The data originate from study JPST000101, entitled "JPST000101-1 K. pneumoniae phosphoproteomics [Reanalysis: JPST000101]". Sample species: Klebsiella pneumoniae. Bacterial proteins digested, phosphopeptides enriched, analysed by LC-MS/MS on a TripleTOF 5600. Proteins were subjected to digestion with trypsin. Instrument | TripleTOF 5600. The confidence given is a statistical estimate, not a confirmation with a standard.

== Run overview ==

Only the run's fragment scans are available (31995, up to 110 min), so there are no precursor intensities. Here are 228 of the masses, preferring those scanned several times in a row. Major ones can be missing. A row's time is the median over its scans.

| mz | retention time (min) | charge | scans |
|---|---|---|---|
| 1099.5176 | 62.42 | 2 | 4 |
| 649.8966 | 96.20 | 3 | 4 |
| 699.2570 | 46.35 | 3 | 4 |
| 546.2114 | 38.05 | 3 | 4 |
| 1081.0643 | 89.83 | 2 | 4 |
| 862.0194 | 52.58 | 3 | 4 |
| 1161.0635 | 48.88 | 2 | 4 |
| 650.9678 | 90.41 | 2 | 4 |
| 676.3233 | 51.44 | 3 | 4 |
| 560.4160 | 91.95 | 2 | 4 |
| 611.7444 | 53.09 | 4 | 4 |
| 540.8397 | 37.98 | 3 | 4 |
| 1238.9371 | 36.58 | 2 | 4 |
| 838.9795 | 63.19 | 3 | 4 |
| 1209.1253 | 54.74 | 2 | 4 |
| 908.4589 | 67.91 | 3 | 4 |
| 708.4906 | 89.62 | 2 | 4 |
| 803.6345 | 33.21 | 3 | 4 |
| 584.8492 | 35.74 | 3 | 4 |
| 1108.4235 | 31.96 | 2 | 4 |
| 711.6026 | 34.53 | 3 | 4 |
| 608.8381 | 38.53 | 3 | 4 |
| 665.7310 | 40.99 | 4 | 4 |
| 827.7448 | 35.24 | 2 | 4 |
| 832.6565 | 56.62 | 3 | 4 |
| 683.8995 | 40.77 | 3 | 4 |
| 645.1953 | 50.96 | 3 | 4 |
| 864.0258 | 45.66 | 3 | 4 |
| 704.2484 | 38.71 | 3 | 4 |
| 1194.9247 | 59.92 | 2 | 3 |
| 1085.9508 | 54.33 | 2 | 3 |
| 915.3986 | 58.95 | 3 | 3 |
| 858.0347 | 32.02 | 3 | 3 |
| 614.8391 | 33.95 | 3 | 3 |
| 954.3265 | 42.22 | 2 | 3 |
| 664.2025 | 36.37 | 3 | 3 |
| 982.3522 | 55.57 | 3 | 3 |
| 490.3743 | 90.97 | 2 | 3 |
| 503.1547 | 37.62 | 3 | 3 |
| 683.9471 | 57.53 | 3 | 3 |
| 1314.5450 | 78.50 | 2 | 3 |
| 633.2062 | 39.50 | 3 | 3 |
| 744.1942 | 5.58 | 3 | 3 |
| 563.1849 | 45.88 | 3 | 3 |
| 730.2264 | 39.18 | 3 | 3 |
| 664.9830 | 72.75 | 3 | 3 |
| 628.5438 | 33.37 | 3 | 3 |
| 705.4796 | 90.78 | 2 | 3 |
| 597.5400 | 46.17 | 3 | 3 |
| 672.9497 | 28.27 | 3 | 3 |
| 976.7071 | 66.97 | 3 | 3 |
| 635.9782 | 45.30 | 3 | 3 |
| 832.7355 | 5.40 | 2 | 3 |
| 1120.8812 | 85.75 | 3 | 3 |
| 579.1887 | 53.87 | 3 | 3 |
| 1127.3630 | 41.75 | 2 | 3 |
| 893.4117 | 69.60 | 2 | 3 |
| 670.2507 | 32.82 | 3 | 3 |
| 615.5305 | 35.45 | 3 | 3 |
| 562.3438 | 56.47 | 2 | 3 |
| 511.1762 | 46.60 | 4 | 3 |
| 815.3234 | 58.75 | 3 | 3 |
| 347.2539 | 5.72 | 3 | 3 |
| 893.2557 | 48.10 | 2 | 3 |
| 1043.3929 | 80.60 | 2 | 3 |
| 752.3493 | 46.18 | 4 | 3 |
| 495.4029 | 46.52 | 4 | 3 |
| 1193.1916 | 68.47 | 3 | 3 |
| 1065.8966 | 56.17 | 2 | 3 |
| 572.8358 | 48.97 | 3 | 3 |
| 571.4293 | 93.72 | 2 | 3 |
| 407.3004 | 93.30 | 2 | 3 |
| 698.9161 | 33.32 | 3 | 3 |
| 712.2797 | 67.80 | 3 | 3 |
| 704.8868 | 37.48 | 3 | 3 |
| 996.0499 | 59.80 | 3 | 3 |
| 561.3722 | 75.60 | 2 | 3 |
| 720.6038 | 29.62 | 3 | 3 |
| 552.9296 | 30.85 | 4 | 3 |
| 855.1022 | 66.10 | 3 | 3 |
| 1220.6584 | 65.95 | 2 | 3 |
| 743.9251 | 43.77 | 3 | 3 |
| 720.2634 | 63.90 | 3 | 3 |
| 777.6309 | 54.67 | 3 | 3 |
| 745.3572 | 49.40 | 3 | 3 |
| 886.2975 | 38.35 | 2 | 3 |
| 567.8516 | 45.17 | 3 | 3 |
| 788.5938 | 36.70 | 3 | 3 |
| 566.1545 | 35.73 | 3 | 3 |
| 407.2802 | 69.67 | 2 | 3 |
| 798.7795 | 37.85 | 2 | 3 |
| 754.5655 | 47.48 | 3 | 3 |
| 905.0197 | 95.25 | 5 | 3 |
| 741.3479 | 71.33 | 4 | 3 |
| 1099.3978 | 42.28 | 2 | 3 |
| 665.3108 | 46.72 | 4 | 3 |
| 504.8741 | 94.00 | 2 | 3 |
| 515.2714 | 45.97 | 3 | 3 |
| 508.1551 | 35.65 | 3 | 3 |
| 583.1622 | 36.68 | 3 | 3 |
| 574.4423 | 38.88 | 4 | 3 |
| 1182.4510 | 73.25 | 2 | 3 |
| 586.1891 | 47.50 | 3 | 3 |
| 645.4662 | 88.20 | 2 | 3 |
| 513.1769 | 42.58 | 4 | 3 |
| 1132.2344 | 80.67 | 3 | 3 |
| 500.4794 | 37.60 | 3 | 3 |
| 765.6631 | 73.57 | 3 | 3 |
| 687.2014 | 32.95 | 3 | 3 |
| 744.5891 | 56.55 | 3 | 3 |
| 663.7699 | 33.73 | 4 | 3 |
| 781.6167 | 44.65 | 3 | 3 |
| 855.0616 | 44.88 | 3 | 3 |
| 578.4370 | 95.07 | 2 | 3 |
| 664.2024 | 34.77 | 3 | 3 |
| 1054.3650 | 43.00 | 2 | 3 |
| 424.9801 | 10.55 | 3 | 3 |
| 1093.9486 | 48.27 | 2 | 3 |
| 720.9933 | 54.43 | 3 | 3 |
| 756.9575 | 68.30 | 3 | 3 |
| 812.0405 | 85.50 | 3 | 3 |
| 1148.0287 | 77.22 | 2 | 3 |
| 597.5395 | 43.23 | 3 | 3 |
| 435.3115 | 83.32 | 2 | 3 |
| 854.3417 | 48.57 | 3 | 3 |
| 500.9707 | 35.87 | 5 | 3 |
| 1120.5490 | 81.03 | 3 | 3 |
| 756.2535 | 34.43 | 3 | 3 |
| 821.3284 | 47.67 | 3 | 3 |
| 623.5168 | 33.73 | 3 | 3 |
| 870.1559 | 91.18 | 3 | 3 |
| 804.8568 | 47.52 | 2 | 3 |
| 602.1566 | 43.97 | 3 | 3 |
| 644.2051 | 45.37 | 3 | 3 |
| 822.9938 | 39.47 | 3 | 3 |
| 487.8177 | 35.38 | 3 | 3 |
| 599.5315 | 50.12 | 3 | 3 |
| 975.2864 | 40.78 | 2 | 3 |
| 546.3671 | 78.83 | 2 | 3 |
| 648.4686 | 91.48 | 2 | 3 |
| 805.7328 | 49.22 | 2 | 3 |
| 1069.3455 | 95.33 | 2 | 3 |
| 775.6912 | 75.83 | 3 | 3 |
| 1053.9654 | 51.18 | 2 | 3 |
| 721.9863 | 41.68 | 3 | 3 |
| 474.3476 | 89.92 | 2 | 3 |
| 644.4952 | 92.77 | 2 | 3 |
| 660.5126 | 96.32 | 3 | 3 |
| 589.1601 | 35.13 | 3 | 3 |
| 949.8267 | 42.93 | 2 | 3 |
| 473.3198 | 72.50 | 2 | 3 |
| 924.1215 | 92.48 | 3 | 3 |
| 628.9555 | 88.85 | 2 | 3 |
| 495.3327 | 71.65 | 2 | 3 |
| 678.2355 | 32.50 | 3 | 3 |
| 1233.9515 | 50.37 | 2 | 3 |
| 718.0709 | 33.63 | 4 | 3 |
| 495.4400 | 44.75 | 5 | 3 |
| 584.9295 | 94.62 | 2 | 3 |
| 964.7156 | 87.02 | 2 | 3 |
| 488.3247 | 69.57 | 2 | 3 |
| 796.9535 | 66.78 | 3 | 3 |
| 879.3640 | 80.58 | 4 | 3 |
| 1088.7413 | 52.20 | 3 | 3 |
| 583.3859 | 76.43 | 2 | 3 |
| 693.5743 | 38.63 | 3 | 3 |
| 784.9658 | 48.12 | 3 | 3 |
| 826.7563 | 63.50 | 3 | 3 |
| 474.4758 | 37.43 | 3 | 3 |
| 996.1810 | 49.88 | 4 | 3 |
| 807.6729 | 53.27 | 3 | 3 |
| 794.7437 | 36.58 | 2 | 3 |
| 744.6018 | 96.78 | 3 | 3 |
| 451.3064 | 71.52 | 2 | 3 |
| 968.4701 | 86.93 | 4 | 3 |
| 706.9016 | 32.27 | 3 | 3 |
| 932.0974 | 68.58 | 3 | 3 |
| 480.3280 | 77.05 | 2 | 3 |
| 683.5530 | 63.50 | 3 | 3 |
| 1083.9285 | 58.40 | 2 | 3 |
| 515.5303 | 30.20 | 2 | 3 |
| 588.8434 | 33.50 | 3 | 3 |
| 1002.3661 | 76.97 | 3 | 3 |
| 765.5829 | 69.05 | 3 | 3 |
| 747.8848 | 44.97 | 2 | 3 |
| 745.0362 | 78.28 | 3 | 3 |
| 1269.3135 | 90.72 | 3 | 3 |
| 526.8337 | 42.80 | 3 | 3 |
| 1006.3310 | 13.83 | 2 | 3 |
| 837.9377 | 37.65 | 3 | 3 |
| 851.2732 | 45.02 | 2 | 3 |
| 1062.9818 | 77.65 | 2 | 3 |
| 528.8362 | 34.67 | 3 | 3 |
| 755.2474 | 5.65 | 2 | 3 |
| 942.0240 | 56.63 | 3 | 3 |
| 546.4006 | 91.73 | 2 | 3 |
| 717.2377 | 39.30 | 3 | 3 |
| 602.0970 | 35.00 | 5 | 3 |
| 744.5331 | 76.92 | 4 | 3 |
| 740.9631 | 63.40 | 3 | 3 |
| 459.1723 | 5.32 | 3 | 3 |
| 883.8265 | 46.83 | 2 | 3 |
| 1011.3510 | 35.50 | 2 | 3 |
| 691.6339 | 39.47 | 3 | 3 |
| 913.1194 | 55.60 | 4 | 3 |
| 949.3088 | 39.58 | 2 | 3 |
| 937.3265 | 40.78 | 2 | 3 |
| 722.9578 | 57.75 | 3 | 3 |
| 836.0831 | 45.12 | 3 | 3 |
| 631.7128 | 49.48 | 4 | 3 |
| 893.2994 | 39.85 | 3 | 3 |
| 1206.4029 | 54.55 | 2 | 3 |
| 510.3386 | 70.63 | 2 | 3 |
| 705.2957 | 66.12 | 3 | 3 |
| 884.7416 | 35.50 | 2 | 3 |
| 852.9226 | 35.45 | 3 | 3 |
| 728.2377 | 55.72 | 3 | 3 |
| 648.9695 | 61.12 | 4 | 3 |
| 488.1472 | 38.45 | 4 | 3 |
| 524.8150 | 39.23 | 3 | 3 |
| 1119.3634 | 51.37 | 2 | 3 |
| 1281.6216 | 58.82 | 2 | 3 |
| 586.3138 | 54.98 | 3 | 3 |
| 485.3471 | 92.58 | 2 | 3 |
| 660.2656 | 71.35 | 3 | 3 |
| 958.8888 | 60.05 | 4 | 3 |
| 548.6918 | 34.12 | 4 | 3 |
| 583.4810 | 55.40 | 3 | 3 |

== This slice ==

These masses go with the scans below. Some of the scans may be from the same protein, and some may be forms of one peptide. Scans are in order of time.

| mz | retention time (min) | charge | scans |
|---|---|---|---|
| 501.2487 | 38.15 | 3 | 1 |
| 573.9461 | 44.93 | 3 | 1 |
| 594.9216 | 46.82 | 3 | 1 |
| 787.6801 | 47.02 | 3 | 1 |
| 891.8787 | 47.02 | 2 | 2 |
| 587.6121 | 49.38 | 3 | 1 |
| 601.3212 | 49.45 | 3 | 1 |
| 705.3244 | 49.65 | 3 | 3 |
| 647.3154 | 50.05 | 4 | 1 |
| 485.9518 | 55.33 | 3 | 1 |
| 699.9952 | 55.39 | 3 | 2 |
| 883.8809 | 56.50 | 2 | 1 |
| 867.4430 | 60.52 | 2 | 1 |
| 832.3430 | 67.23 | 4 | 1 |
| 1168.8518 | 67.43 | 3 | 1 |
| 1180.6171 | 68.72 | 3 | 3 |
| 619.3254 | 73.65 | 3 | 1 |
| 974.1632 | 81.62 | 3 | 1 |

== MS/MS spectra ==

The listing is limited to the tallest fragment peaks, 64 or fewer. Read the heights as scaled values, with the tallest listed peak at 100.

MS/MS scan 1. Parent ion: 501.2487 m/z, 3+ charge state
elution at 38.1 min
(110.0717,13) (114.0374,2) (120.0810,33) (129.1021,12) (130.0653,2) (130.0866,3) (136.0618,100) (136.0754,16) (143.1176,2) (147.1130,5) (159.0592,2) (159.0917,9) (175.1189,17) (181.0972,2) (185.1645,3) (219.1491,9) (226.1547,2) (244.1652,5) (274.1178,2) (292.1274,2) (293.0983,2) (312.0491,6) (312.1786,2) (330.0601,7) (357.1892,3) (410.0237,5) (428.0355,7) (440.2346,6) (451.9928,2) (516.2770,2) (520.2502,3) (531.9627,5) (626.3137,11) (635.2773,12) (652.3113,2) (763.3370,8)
Possible sequences:
* RAEYDQLWQHR, probability 99%
Protein: Curved DNA-binding protein (cbpA, A0AAP6NY53)
Fragment ions:
110.0717: H immonium
136.0754: Y immonium
159.0917: W immonium
175.1189: y1
312.1786: y2
357.1892: b3
440.2346: y3
520.2502: b4
626.3137: y4
635.2773: b5
763.3370: b6

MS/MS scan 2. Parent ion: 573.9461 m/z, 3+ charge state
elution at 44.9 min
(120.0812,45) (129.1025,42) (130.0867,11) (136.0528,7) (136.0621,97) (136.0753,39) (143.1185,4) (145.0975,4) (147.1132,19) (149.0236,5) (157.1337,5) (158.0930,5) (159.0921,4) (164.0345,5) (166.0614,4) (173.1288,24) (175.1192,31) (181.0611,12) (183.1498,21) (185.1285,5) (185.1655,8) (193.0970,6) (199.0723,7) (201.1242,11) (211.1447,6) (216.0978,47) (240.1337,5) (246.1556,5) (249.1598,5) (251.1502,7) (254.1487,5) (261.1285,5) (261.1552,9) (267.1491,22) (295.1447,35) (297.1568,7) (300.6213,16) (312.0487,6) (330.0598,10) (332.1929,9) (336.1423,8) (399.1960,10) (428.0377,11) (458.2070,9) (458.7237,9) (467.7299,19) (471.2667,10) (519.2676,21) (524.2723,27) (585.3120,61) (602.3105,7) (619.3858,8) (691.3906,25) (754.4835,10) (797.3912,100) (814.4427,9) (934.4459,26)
Possible sequences:
* SQFFYIHPDNPQAR, probability 99%
Protein: Uncharacterized protein YciO (IE980_10535, A0A927E4W8)
Fragment ions:
120.0812: F immonium
136.0753: Y immonium
158.0930: y1-NH3
175.1192: y1
199.0723: b2-NH3
216.0978: b2
246.1556: y2
251.1502: internal IH
267.1491: internal FF-CO
295.1447: internal FF
297.1568: internal PQA
399.1960: y7^2+
458.2070: internal FFY
458.7237: y8-H2O^2+
467.7299: y8^2+
471.2667: y4
524.2723: y9^2+
585.3120: y5
797.3912: y7
934.4459: y8

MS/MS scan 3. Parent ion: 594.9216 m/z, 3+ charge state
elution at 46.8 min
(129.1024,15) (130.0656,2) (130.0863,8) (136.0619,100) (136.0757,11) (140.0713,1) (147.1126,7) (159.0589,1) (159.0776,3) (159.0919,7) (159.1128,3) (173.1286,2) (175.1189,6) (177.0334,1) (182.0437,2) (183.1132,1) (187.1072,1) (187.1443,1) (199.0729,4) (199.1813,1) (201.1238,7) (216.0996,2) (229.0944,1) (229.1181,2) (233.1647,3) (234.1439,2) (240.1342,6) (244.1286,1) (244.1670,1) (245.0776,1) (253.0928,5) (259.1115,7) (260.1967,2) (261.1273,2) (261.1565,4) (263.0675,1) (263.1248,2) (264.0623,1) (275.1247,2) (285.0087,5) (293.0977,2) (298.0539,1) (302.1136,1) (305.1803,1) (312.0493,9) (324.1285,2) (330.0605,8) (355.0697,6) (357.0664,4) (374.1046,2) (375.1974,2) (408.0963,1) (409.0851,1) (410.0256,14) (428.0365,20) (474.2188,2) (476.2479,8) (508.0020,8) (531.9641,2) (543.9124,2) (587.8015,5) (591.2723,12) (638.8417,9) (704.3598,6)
Possible sequences:
* ASVEDWEDM(+15.99)IDTNNK, probability 99%
Protein: NADP-dependent 3-hydroxy acid dehydrogenase YdfG (A0A220NYZ8)
Fragment ions:
129.1024: y1-H2O
130.0863: y1-NH3
147.1126: y1
159.0776: b2
159.0919: W immonium
240.1342: b3-H2O
244.1286: y2-NH3
261.1565: y2
375.1974: y3
476.2479: y4
591.2723: y5
704.3598: y6

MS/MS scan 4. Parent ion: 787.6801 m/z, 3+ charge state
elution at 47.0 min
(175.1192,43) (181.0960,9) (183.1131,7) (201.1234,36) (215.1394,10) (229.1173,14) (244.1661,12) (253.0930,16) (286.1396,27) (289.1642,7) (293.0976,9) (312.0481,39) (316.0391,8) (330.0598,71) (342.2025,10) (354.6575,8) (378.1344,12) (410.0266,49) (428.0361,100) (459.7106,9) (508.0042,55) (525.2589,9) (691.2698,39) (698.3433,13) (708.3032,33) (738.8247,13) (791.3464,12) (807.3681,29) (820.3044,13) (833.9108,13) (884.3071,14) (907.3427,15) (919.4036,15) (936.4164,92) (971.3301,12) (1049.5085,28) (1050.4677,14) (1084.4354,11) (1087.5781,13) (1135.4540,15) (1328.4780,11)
Possible sequences:
* DHLNGNGVEIIDISPM(+15.99)GC(+305.07)R, probability 85%
Protein: S-ribosylhomocysteine lyase (luxS, A0A486UCI3)
Fragment ions:
175.1192: y1
253.0930: b2
286.1396: internal GVE
342.2025: internal VEI
354.6575: b7^2+
459.7106: b9-H2O^2+
525.2589: b10^2+
691.2698: b7-NH3
708.3032: b7
807.3681: b8
820.3044: y5-CH4SO
884.3071: y5
907.3427: y6-CH4SO
919.4036: b9-NH3
936.4164: b9
971.3301: y6
1049.5085: b10
1084.4354: y7
1135.4540: y8-CH4SO

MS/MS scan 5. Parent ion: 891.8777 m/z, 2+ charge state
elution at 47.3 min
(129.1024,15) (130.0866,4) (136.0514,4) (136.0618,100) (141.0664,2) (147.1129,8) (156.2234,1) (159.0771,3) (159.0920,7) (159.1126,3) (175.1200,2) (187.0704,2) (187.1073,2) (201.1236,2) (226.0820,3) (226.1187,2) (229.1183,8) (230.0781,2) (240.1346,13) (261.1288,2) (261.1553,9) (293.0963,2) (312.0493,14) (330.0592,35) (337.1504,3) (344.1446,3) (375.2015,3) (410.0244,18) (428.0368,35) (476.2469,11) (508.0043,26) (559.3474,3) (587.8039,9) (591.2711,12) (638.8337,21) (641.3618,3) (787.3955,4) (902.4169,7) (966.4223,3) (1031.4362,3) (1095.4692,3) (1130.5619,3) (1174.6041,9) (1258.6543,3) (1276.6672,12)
Same neutral mass as scan 3, at another charge and at about the same time. The peaks in common include scan 3's b2, y1, y2, y3, y4 and y5.
Possible sequences:
* ASVEDWEDM(+15.99)IDTNNK, probability 99%
Protein: NADP-dependent 3-hydroxy acid dehydrogenase YdfG (A0A220NYZ8)
Fragment ions:
129.1024: y1-H2O
130.0866: y1-NH3
141.0664: b2-H2O
147.1129: y1
159.0771: b2
159.0920: W immonium
240.1346: b3-H2O
261.1553: y2
375.2015: y3
476.2469: y4
591.2711: y5
787.3955: y7-CH4SO
902.4169: y8-CH4SO
966.4223: y8
1095.4692: y9

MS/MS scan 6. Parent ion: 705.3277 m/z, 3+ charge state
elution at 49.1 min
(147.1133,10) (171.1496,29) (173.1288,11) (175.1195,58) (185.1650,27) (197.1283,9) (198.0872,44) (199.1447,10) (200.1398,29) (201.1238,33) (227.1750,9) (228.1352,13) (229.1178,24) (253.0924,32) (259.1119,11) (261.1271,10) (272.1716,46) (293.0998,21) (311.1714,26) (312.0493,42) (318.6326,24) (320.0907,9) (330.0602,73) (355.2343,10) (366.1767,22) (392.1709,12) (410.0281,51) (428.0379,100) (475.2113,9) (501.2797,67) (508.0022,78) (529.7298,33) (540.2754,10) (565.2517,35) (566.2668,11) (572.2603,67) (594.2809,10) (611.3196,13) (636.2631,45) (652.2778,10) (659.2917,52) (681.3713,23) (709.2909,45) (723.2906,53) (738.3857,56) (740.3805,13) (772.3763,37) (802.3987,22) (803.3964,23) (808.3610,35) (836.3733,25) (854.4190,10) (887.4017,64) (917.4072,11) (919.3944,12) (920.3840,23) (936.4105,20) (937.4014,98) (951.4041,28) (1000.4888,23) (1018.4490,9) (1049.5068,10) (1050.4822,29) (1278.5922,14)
Possible sequences:
* DHLNGN(+0.98)GVEIIDISPM(+15.99)GC(+57.02)R, probability 55%
* DHLN(+0.98)GNGVEIIDISPM(+15.99)GC(+57.02)R, probability 45%
Protein: S-ribosylhomocysteine lyase (luxS, A0A486UCI3)
Fragment ions (best match):
175.1195: y1
253.0924: b2
318.6326: y5^2+
366.1767: b3
392.1709: y3
475.2113: y4-CH4SO
572.2603: y5-CH4SO
636.2631: y5
652.2778: b6
659.2917: y6-CH4SO
709.2909: b7
723.2906: y6
772.3763: y7-CH4SO
808.3610: b8
836.3733: y7
887.4017: y8-CH4SO
919.3944: b9-H2O
920.3840: b9-NH3
937.4014: b9
951.4041: y8
1000.4888: y9-CH4SO
1050.4822: b10
1278.5922: b12

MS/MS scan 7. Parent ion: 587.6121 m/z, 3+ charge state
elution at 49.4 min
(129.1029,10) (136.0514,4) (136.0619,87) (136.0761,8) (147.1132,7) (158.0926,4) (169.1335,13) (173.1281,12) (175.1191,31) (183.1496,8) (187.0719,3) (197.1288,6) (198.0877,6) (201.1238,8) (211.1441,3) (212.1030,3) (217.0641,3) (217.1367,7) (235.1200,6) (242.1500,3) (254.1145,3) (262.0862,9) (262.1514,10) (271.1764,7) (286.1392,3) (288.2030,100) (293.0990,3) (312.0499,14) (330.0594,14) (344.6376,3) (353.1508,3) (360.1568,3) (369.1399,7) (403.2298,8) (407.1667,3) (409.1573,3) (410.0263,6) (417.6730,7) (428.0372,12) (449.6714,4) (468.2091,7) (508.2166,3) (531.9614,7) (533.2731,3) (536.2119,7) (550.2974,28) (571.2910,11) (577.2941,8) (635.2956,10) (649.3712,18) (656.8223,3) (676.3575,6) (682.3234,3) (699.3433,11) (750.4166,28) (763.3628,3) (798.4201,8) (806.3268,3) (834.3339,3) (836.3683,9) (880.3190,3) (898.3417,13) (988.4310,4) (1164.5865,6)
Possible sequences:
* M(+15.99)NTPHGDEITVFDLR, probability 99%
Protein: S-ribosylhomocysteine lyase (luxS, A0A486UCI3)
Fragment ions:
158.0926: y1-NH3
175.1191: y1
198.0877: b2-CH4SO
262.0862: b2
271.1764: y2-NH3
288.2030: y2
403.2298: y3
407.1667: internal PHGD
449.6714: b8^2+
533.2731: y4-NH3
536.2119: internal PHGDE
550.2974: y4
649.3712: y5
750.4166: y6
834.3339: b8-CH4SO
880.3190: b8-H2O
898.3417: b8
1164.5865: y10

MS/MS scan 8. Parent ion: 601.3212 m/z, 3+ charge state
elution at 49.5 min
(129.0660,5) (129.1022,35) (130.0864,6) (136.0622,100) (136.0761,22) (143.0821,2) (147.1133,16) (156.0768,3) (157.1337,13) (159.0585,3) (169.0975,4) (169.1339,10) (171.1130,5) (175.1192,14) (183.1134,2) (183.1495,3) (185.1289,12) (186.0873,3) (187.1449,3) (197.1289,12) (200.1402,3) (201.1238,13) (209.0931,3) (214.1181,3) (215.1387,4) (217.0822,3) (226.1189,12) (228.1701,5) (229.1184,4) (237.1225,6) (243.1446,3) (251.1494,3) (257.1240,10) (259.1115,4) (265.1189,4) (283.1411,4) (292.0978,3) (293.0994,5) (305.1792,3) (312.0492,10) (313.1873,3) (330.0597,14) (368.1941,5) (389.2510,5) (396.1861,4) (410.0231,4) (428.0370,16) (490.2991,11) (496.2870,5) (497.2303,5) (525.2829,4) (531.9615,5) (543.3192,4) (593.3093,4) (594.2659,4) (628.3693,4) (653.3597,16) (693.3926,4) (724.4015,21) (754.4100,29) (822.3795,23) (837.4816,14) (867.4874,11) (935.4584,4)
Possible sequences:
* KVS(+79.97)QALDILTYTNKK, probability 99%
Protein: Large ribosomal subunit protein uL22 (rplV, A6TEW7)
Fragment ions:
129.1022: y1-H2O
130.0864: y1-NH3
136.0761: Y immonium
147.1133: y1
228.1701: b2
313.1873: internal QAL
389.2510: y3
490.2991: y4
496.2870: b5-H3PO4
594.2659: b5
653.3597: y5
724.4015: b7-H3PO4
754.4100: y6
822.3795: b7
837.4816: b8-H3PO4
867.4874: y7
935.4584: b8

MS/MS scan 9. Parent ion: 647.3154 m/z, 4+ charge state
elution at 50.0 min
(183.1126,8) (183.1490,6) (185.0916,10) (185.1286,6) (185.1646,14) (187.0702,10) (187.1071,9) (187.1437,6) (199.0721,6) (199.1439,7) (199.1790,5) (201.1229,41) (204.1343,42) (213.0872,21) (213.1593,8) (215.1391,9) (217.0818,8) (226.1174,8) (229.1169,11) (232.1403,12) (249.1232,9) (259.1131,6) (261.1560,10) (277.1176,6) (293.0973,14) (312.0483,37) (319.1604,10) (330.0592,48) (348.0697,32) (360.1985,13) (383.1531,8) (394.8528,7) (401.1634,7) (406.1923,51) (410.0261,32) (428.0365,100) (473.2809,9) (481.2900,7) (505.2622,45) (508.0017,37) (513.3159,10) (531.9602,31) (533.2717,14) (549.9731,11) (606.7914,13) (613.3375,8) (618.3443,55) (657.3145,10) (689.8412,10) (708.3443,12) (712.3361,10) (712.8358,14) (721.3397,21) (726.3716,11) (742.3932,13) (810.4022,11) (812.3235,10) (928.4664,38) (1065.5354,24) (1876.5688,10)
Possible sequences:
* RPNLFNWHM(+15.99)TQPDESVLVSDGK, probability 99%
Protein: Outer-membrane lipoprotein carrier protein (lolA, A6T6Y8)
Fragment ions:
187.1071: y2-NH3
204.1343: y2
232.1403: b4-H2O^2+
319.1604: y3
406.1923: y4
481.2900: b4
505.2622: y5
533.2717: b8^2+
606.7914: b9^2+
618.3443: y6
657.3145: b10^2+
712.3361: b11-H2O^2+
712.8358: b11-NH3^2+
721.3397: b11^2+
742.3932: b6
928.4664: b7
1065.5354: b8

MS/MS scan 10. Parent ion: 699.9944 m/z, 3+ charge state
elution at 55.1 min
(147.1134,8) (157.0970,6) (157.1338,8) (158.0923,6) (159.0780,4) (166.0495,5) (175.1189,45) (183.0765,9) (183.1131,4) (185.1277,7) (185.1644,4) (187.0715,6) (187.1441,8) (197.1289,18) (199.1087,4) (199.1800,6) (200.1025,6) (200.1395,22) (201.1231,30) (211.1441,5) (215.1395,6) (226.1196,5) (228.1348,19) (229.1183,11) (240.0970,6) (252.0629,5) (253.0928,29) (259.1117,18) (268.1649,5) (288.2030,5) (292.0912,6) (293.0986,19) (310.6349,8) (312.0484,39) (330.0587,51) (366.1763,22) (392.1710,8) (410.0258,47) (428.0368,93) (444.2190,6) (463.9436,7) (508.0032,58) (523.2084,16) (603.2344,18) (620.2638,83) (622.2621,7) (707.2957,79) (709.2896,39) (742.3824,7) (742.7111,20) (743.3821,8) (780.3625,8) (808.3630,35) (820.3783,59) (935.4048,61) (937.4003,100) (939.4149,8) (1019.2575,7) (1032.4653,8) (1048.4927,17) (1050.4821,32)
Possible sequences:
* DHLNGN(+0.98)GVEIIDISPMGC(+57.02)R, probability 50%
* DHLN(+0.98)GNGVEIIDISPMGC(+57.02)R, probability 50%
Protein: S-ribosylhomocysteine lyase (luxS, A0A486UCI3)
Fragment ions (best match):
157.0970: internal GV
158.0923: y1-NH3
175.1189: y1
183.1131: internal IS-H2O
200.1395: internal LN-CO
201.1231: internal IS
228.1348: internal LN
229.1183: internal VE
253.0928: b2
310.6349: y5^2+
366.1763: b3
392.1710: y3
523.2084: y4
603.2344: y5-NH3
620.2638: y5
707.2957: y6
709.2896: b7
780.3625: a8
808.3630: b8
820.3783: y7
935.4048: y8
937.4003: b9
1032.4653: b10-H2O
1048.4927: y9
1050.4821: b10

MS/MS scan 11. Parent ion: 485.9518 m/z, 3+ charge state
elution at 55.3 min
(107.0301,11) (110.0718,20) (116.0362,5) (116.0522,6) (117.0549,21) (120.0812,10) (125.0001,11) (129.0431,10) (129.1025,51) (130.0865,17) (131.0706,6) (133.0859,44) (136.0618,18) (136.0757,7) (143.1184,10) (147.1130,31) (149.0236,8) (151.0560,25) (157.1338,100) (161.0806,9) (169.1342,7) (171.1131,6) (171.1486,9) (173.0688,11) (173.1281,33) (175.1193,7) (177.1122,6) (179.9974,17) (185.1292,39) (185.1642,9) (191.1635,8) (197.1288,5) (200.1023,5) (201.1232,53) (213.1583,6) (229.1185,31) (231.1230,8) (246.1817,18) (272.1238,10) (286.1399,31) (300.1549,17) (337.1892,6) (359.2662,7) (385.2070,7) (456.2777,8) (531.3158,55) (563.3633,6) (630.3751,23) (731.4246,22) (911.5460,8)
Possible sequences:
* AIVEAAGLTVGDIVK, probability 99%
Protein: 2-iminobutanoate/2-iminopropanoate deaminase (yjgF, A6THH2)
Fragment ions:
129.1025: y1-H2O
130.0865: y1-NH3
147.1130: y1
157.1338: a2
185.1292: b2
200.1023: internal AAG
246.1817: y2
272.1238: internal EAA
286.1399: internal GDI
300.1549: internal VEA
359.2662: y3
385.2070: internal VGDI
456.2777: y4-H2O
531.3158: y5
630.3751: y6
731.4246: y7

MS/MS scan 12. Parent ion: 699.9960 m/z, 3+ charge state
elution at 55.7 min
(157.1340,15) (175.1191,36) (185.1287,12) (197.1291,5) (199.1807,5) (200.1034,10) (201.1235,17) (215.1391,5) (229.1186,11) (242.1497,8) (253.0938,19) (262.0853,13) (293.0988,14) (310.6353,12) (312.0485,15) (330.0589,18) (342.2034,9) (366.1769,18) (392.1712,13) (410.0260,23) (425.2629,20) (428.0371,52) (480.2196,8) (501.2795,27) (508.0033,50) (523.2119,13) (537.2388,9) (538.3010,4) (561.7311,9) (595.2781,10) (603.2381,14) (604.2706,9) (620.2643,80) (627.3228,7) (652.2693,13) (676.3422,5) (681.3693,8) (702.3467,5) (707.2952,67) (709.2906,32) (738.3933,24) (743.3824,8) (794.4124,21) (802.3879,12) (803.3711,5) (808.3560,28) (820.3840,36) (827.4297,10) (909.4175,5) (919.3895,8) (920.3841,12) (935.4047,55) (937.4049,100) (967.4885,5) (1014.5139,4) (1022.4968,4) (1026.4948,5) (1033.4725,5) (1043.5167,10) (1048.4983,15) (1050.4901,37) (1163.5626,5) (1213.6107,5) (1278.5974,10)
Possible sequences:
* DHLNGN(+0.98)GVEIIDISPMGC(+57.02)R, probability 98%
Protein: S-ribosylhomocysteine lyase (luxS, A0A486UCI3)
Fragment ions:
175.1191: y1
201.1235: internal IS
229.1186: internal VE
253.0938: b2
310.6353: y5^2+
342.2034: internal VEI
366.1769: b3
392.1712: y3
480.2196: b4
523.2119: y4
537.2388: b5
603.2381: y5-NH3
620.2643: y5
652.2693: b6
707.2952: y6
709.2906: b7
808.3560: b8
820.3840: y7
919.3895: b9-H2O
920.3841: b9-NH3
935.4047: y8
937.4049: b9
1022.4968: a10
1033.4725: b10-NH3
1048.4983: y9
1050.4901: b10
1163.5626: b11
1278.5974: b12

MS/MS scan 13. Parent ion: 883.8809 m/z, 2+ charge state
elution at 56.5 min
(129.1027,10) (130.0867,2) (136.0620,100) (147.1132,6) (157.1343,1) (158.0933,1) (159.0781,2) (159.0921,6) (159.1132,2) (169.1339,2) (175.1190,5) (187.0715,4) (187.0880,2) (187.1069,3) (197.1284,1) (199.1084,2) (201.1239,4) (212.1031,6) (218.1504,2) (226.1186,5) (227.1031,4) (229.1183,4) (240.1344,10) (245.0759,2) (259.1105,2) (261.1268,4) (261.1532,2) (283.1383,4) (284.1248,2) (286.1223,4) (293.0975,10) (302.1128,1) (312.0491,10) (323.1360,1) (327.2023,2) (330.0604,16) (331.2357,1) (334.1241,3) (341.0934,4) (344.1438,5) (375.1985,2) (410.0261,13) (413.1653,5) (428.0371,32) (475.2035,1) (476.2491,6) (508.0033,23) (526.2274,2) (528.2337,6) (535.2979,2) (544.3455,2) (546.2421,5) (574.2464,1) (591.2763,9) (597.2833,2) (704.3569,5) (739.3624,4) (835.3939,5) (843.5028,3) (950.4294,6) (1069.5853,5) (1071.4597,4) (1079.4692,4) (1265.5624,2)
Compared with scan 5, the neutral mass is about 15.99 Da lighter. The peaks in common include scan 5's b2, y1, y2, y3, y4 and y5. Shifted by that mass: scan 5's y8 to 950.4294, y9 to 1079.4692.
Possible sequences:
* ASVEDWEDMIDTNNK, probability 99%
Protein: NADP-dependent 3-hydroxy acid dehydrogenase YdfG (A0A220NYZ8)
Fragment ions:
129.1027: y1-H2O
130.0867: y1-NH3
147.1132: y1
159.0781: b2
159.0921: W immonium
240.1344: b3-H2O
261.1532: y2
375.1985: y3
476.2491: y4
574.2464: y5-NH3
591.2763: y5
704.3569: y6
835.3939: y7
950.4294: y8
1079.4692: y9
1265.5624: y10

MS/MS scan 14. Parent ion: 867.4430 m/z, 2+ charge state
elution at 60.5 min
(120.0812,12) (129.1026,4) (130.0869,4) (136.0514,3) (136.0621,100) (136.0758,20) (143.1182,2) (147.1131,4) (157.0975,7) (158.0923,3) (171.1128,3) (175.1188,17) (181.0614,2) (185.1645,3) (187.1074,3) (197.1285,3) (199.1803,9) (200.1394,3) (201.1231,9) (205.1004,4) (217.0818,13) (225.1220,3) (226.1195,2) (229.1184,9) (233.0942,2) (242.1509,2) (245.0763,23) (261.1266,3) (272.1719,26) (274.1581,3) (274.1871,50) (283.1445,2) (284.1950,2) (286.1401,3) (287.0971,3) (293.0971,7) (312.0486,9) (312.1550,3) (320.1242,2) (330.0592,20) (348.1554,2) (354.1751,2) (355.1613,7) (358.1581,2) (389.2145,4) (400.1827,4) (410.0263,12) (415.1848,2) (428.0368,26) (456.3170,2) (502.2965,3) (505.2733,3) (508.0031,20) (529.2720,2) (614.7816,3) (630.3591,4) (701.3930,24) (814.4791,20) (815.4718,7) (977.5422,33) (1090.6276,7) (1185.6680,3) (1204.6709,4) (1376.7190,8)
Possible sequences:
* DELGDNLYIAQLDVR, probability 99%
Protein: NADP-dependent 3-hydroxy acid dehydrogenase YdfG (A0A220NYZ8)
Fragment ions:
136.0758: Y immonium
158.0923: y1-NH3
175.1188: y1
217.0818: a2
245.0763: b2
274.1871: y2
286.1401: internal LGD
287.0971: internal GDN
358.1581: b3
389.2145: y3
400.1827: internal LGDN
415.1848: b4
502.2965: y4
630.3591: y5
701.3930: y6
814.4791: y7
977.5422: y8
1090.6276: y9
1204.6709: y10
1376.7190: y12

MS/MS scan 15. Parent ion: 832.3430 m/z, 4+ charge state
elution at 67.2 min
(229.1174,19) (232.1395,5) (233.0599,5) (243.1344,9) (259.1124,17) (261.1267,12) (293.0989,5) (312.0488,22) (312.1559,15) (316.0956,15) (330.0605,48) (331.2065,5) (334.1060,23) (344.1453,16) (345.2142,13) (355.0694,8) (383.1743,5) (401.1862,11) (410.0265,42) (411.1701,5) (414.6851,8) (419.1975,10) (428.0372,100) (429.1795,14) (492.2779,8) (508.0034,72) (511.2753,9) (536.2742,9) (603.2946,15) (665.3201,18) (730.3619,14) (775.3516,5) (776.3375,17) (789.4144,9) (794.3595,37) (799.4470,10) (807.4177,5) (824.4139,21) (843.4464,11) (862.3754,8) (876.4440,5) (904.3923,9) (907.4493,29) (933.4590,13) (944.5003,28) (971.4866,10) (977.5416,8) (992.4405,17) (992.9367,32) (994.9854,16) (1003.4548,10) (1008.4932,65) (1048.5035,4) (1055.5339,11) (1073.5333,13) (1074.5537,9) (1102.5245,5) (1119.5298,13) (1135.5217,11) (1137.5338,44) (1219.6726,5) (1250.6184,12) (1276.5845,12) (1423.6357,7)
Possible sequences:
* QTHEQSY(+79.97)SQQDFDDIFSSMFGQQAHQR as its M+1 isotope, probability 50%
Protein: Curved DNA-binding protein (cbpA, A0AAP6NY53), if the peptide is right
Fragment ions:
511.2753: y4
824.4139: y7
971.4866: y8
1102.5245: y9
1276.5845: y11

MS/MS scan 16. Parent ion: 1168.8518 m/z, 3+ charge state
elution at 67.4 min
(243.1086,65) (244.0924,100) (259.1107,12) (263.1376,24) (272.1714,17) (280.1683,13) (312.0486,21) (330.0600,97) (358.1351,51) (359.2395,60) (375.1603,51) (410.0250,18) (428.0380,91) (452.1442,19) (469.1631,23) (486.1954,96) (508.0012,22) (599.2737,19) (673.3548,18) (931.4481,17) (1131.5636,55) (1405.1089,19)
Possible sequences:
* DQNQIPELNVYQC(+57.02)GTY(+79.97)TMHSLEEAQDIAR as its M+1 isotope, probability 40%
* DQNQIPELNVY(+79.97)QC(+57.02)GTYTMHSLEEAQDIAR as its M+1 isotope, probability 30%
* DQNQIPELNVYQC(+57.02)GTYT(+79.97)MHSLEEAQDIAR as its M+1 isotope, probability 10%
* DQNQIPELNVYQC(+57.02)GT(+79.97)YTMHSLEEAQDIAR as its M+1 isotope, probability 5%
Protein: S-ribosylhomocysteine lyase (luxS, A0A486UCI3)
Fragment ions (best match):
243.1086: internal QN
244.0924: b2
263.1376: internal VY
358.1351: b3
359.2395: y3
469.1631: b4-NH3
486.1954: b4
599.2737: b5
673.3548: y6
931.4481: y8
1131.5636: y10

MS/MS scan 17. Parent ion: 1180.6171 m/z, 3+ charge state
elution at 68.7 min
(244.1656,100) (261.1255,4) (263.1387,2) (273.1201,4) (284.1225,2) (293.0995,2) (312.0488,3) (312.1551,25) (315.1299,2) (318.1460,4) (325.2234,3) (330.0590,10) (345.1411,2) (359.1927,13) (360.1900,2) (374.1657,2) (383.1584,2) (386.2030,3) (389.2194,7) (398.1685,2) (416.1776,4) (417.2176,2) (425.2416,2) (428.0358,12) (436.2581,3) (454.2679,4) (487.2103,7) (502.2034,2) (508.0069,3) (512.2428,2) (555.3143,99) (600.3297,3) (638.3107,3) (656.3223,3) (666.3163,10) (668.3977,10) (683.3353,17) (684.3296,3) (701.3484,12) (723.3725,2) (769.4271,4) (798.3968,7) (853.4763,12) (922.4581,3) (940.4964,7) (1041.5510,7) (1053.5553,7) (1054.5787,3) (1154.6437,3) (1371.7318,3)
Possible sequences:
* TIATENAPAAIGPYVQGVDLGSM(+15.99)IITSGQIPVDPK, probability 90%
Protein: 2-iminobutanoate/2-iminopropanoate deaminase (yjgF, A6THH2)
Fragment ions:
244.1656: y2
261.1255: internal PY
263.1387: internal YV
273.1201: internal SGQ
312.1551: internal PVD
315.1299: internal ENA
318.1460: internal GPY
345.1411: internal TEN
359.1927: y3
360.1900: internal PYV
374.1657: internal TSGQ
386.2030: internal SGQI
416.1776: internal ATEN
425.2416: internal IPVD
555.3143: y5
668.3977: y6
683.3353: b7-H2O
684.3296: b7-NH3
701.3484: b7
798.3968: b8
853.4763: y8
922.4581: b10-H2O
1041.5510: y10
1053.5553: b11
1154.6437: y11
1371.7318: y27^2+

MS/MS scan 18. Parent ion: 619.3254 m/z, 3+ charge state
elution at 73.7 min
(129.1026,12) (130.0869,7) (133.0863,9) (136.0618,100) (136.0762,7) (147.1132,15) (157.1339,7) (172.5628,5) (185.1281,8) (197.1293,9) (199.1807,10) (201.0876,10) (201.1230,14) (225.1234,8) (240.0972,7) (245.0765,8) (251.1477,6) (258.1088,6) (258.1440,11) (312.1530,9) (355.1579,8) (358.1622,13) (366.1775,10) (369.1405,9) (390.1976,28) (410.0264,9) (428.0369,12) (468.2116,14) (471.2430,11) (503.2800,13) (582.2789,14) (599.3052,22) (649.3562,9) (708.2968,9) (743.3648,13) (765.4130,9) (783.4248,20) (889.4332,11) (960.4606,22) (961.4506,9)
Possible sequences:
* QLDEIIAIAEQELNEK, probability 90%
Protein: Pantothenate synthetase (panC, A6T4S9)
Fragment ions:
129.1026: y1-H2O
130.0869: y1-NH3
147.1132: y1
225.1234: b2-NH3
258.1440: y2-H2O
358.1622: internal LDE
390.1976: y3
468.2116: b4-H2O
471.2430: internal LDEI
503.2800: y4
582.2789: b5-NH3
599.3052: b5
743.3648: y6-NH3
765.4130: b7-H2O
783.4248: b7
889.4332: y7
960.4606: y8

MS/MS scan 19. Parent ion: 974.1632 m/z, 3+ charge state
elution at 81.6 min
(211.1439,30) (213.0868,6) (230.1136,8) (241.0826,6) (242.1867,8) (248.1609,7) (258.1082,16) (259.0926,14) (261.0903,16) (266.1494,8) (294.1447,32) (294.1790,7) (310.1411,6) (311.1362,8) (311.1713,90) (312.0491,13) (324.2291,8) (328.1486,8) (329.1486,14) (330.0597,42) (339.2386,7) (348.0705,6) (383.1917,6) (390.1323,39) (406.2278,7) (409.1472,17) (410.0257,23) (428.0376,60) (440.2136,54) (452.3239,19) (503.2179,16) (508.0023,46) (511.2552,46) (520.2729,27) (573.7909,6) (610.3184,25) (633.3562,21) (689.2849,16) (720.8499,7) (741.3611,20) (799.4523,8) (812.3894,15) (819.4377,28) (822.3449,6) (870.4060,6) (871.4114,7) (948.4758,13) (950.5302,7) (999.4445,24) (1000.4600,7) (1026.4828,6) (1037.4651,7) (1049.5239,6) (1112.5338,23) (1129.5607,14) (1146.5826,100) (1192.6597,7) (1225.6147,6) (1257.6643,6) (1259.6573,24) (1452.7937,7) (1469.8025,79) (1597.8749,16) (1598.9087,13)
Possible sequences:
* S(+79.97)LQEAVMEEIIKPILPTEWLNASTK, probability 99%
Protein: S-adenosylmethionine synthase (metK, A6TDV1)
Fragment ions:
211.1439: internal PI
230.1136: internal QE-CO
241.0826: internal EE-H2O
242.1867: internal IK
248.1609: y2
258.1082: internal QE
259.0926: internal EE
261.0903: internal ME
310.1411: internal PTE-H2O
311.1713: b3-H3PO4
324.2291: internal PIL
328.1486: internal PTE
339.2386: internal IKP
390.1323: internal MEE
406.2278: y4
409.1472: b3
440.2136: b4-H3PO4
452.3239: internal IIKP
503.2179: internal MEEI
511.2552: b5-H3PO4
520.2729: y5
573.7909: y10^2+
610.3184: b6-H3PO4
633.3562: y6
741.3611: b7-H3PO4
799.4523: y14^2+
819.4377: y7
870.4060: b8-H3PO4
948.4758: y8
999.4445: b9-H3PO4
1049.5239: y9
1112.5338: b10-H3PO4
1129.5607: y10-NH3
1146.5826: y10
1225.6147: b11-H3PO4
1259.6573: y11
1452.7937: y13-NH3
1469.8025: y13
1597.8749: y14

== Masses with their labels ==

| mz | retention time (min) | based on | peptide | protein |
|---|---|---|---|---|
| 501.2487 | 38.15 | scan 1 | RAEYDQLWQHR | cbpA |
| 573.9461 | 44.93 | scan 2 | SQFFYIHPDNPQAR | Uncharacterized protein YciO (A0A927E4W8) |
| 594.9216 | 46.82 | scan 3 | ASVEDWEDM(+15.99)IDTNNK | NADP-dependent 3-hydroxy acid dehydrogenase YdfG (A0A220NYZ8) |
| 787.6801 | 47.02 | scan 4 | DHLNGNGVEIIDISPM(+15.99)GC(+305.07)R | luxS |
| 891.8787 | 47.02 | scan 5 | ASVEDWEDM(+15.99)IDTNNK | NADP-dependent 3-hydroxy acid dehydrogenase YdfG (A0A220NYZ8) |
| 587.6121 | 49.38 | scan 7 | M(+15.99)NTPHGDEITVFDLR | luxS |
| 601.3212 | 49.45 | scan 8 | KVS(+79.97)QALDILTYTNKK | rplV |
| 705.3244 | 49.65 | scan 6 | DHLNGN(+0.98)GVEIIDISPM(+15.99)GC(+57.02)R (site uncertain) | luxS |
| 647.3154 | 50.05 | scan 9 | RPNLFNWHM(+15.99)TQPDESVLVSDGK | lolA |
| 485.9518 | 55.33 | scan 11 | AIVEAAGLTVGDIVK | yjgF |
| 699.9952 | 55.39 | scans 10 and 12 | DHLNGN(+0.98)GVEIIDISPMGC(+57.02)R | luxS |
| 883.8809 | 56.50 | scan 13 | ASVEDWEDMIDTNNK | NADP-dependent 3-hydroxy acid dehydrogenase YdfG (A0A220NYZ8) |
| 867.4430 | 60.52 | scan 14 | DELGDNLYIAQLDVR | NADP-dependent 3-hydroxy acid dehydrogenase YdfG (A0A220NYZ8) |
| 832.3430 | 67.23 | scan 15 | QTHEQSY(+79.97)SQQDFDDIFSSMFGQQAHQR as its M+1 isotope (uncertain) | cbpA, if the peptide is right |
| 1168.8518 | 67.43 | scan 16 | DQNQIPELNVYQC(+57.02)GTY(+79.97)TMHSLEEAQDIAR as its M+1 isotope (site uncertain) | luxS |
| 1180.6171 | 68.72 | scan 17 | TIATENAPAAIGPYVQGVDLGSM(+15.99)IITSGQIPVDPK | yjgF |
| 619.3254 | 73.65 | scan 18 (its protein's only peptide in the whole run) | QLDEIIAIAEQELNEK | panC (rests on one peptide) |
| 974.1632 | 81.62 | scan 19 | S(+79.97)LQEAVMEEIIKPILPTEWLNASTK | metK |

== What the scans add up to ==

- Scans 3, 5, 13 and 14: 2 peptides of NADP-dependent 3-hydroxy acid dehydrogenase YdfG (A0A220NYZ8). These scans cover residues 53-67 and 105-119 of its 260 residues.
- Scans 4, 6, 7, 10, 12 and 16: 3 peptides of S-ribosylhomocysteine lyase (luxS, A0A486UCI3). These scans cover residues 25-39, 66-84 and 116-144 of its 171 residues.
- Scans 11 and 17: 2 peptides of 2-iminobutanoate/2-iminopropanoate deaminase (yjgF, A6THH2). These scans cover residues 4-38 and 59-73 of its 128 residues.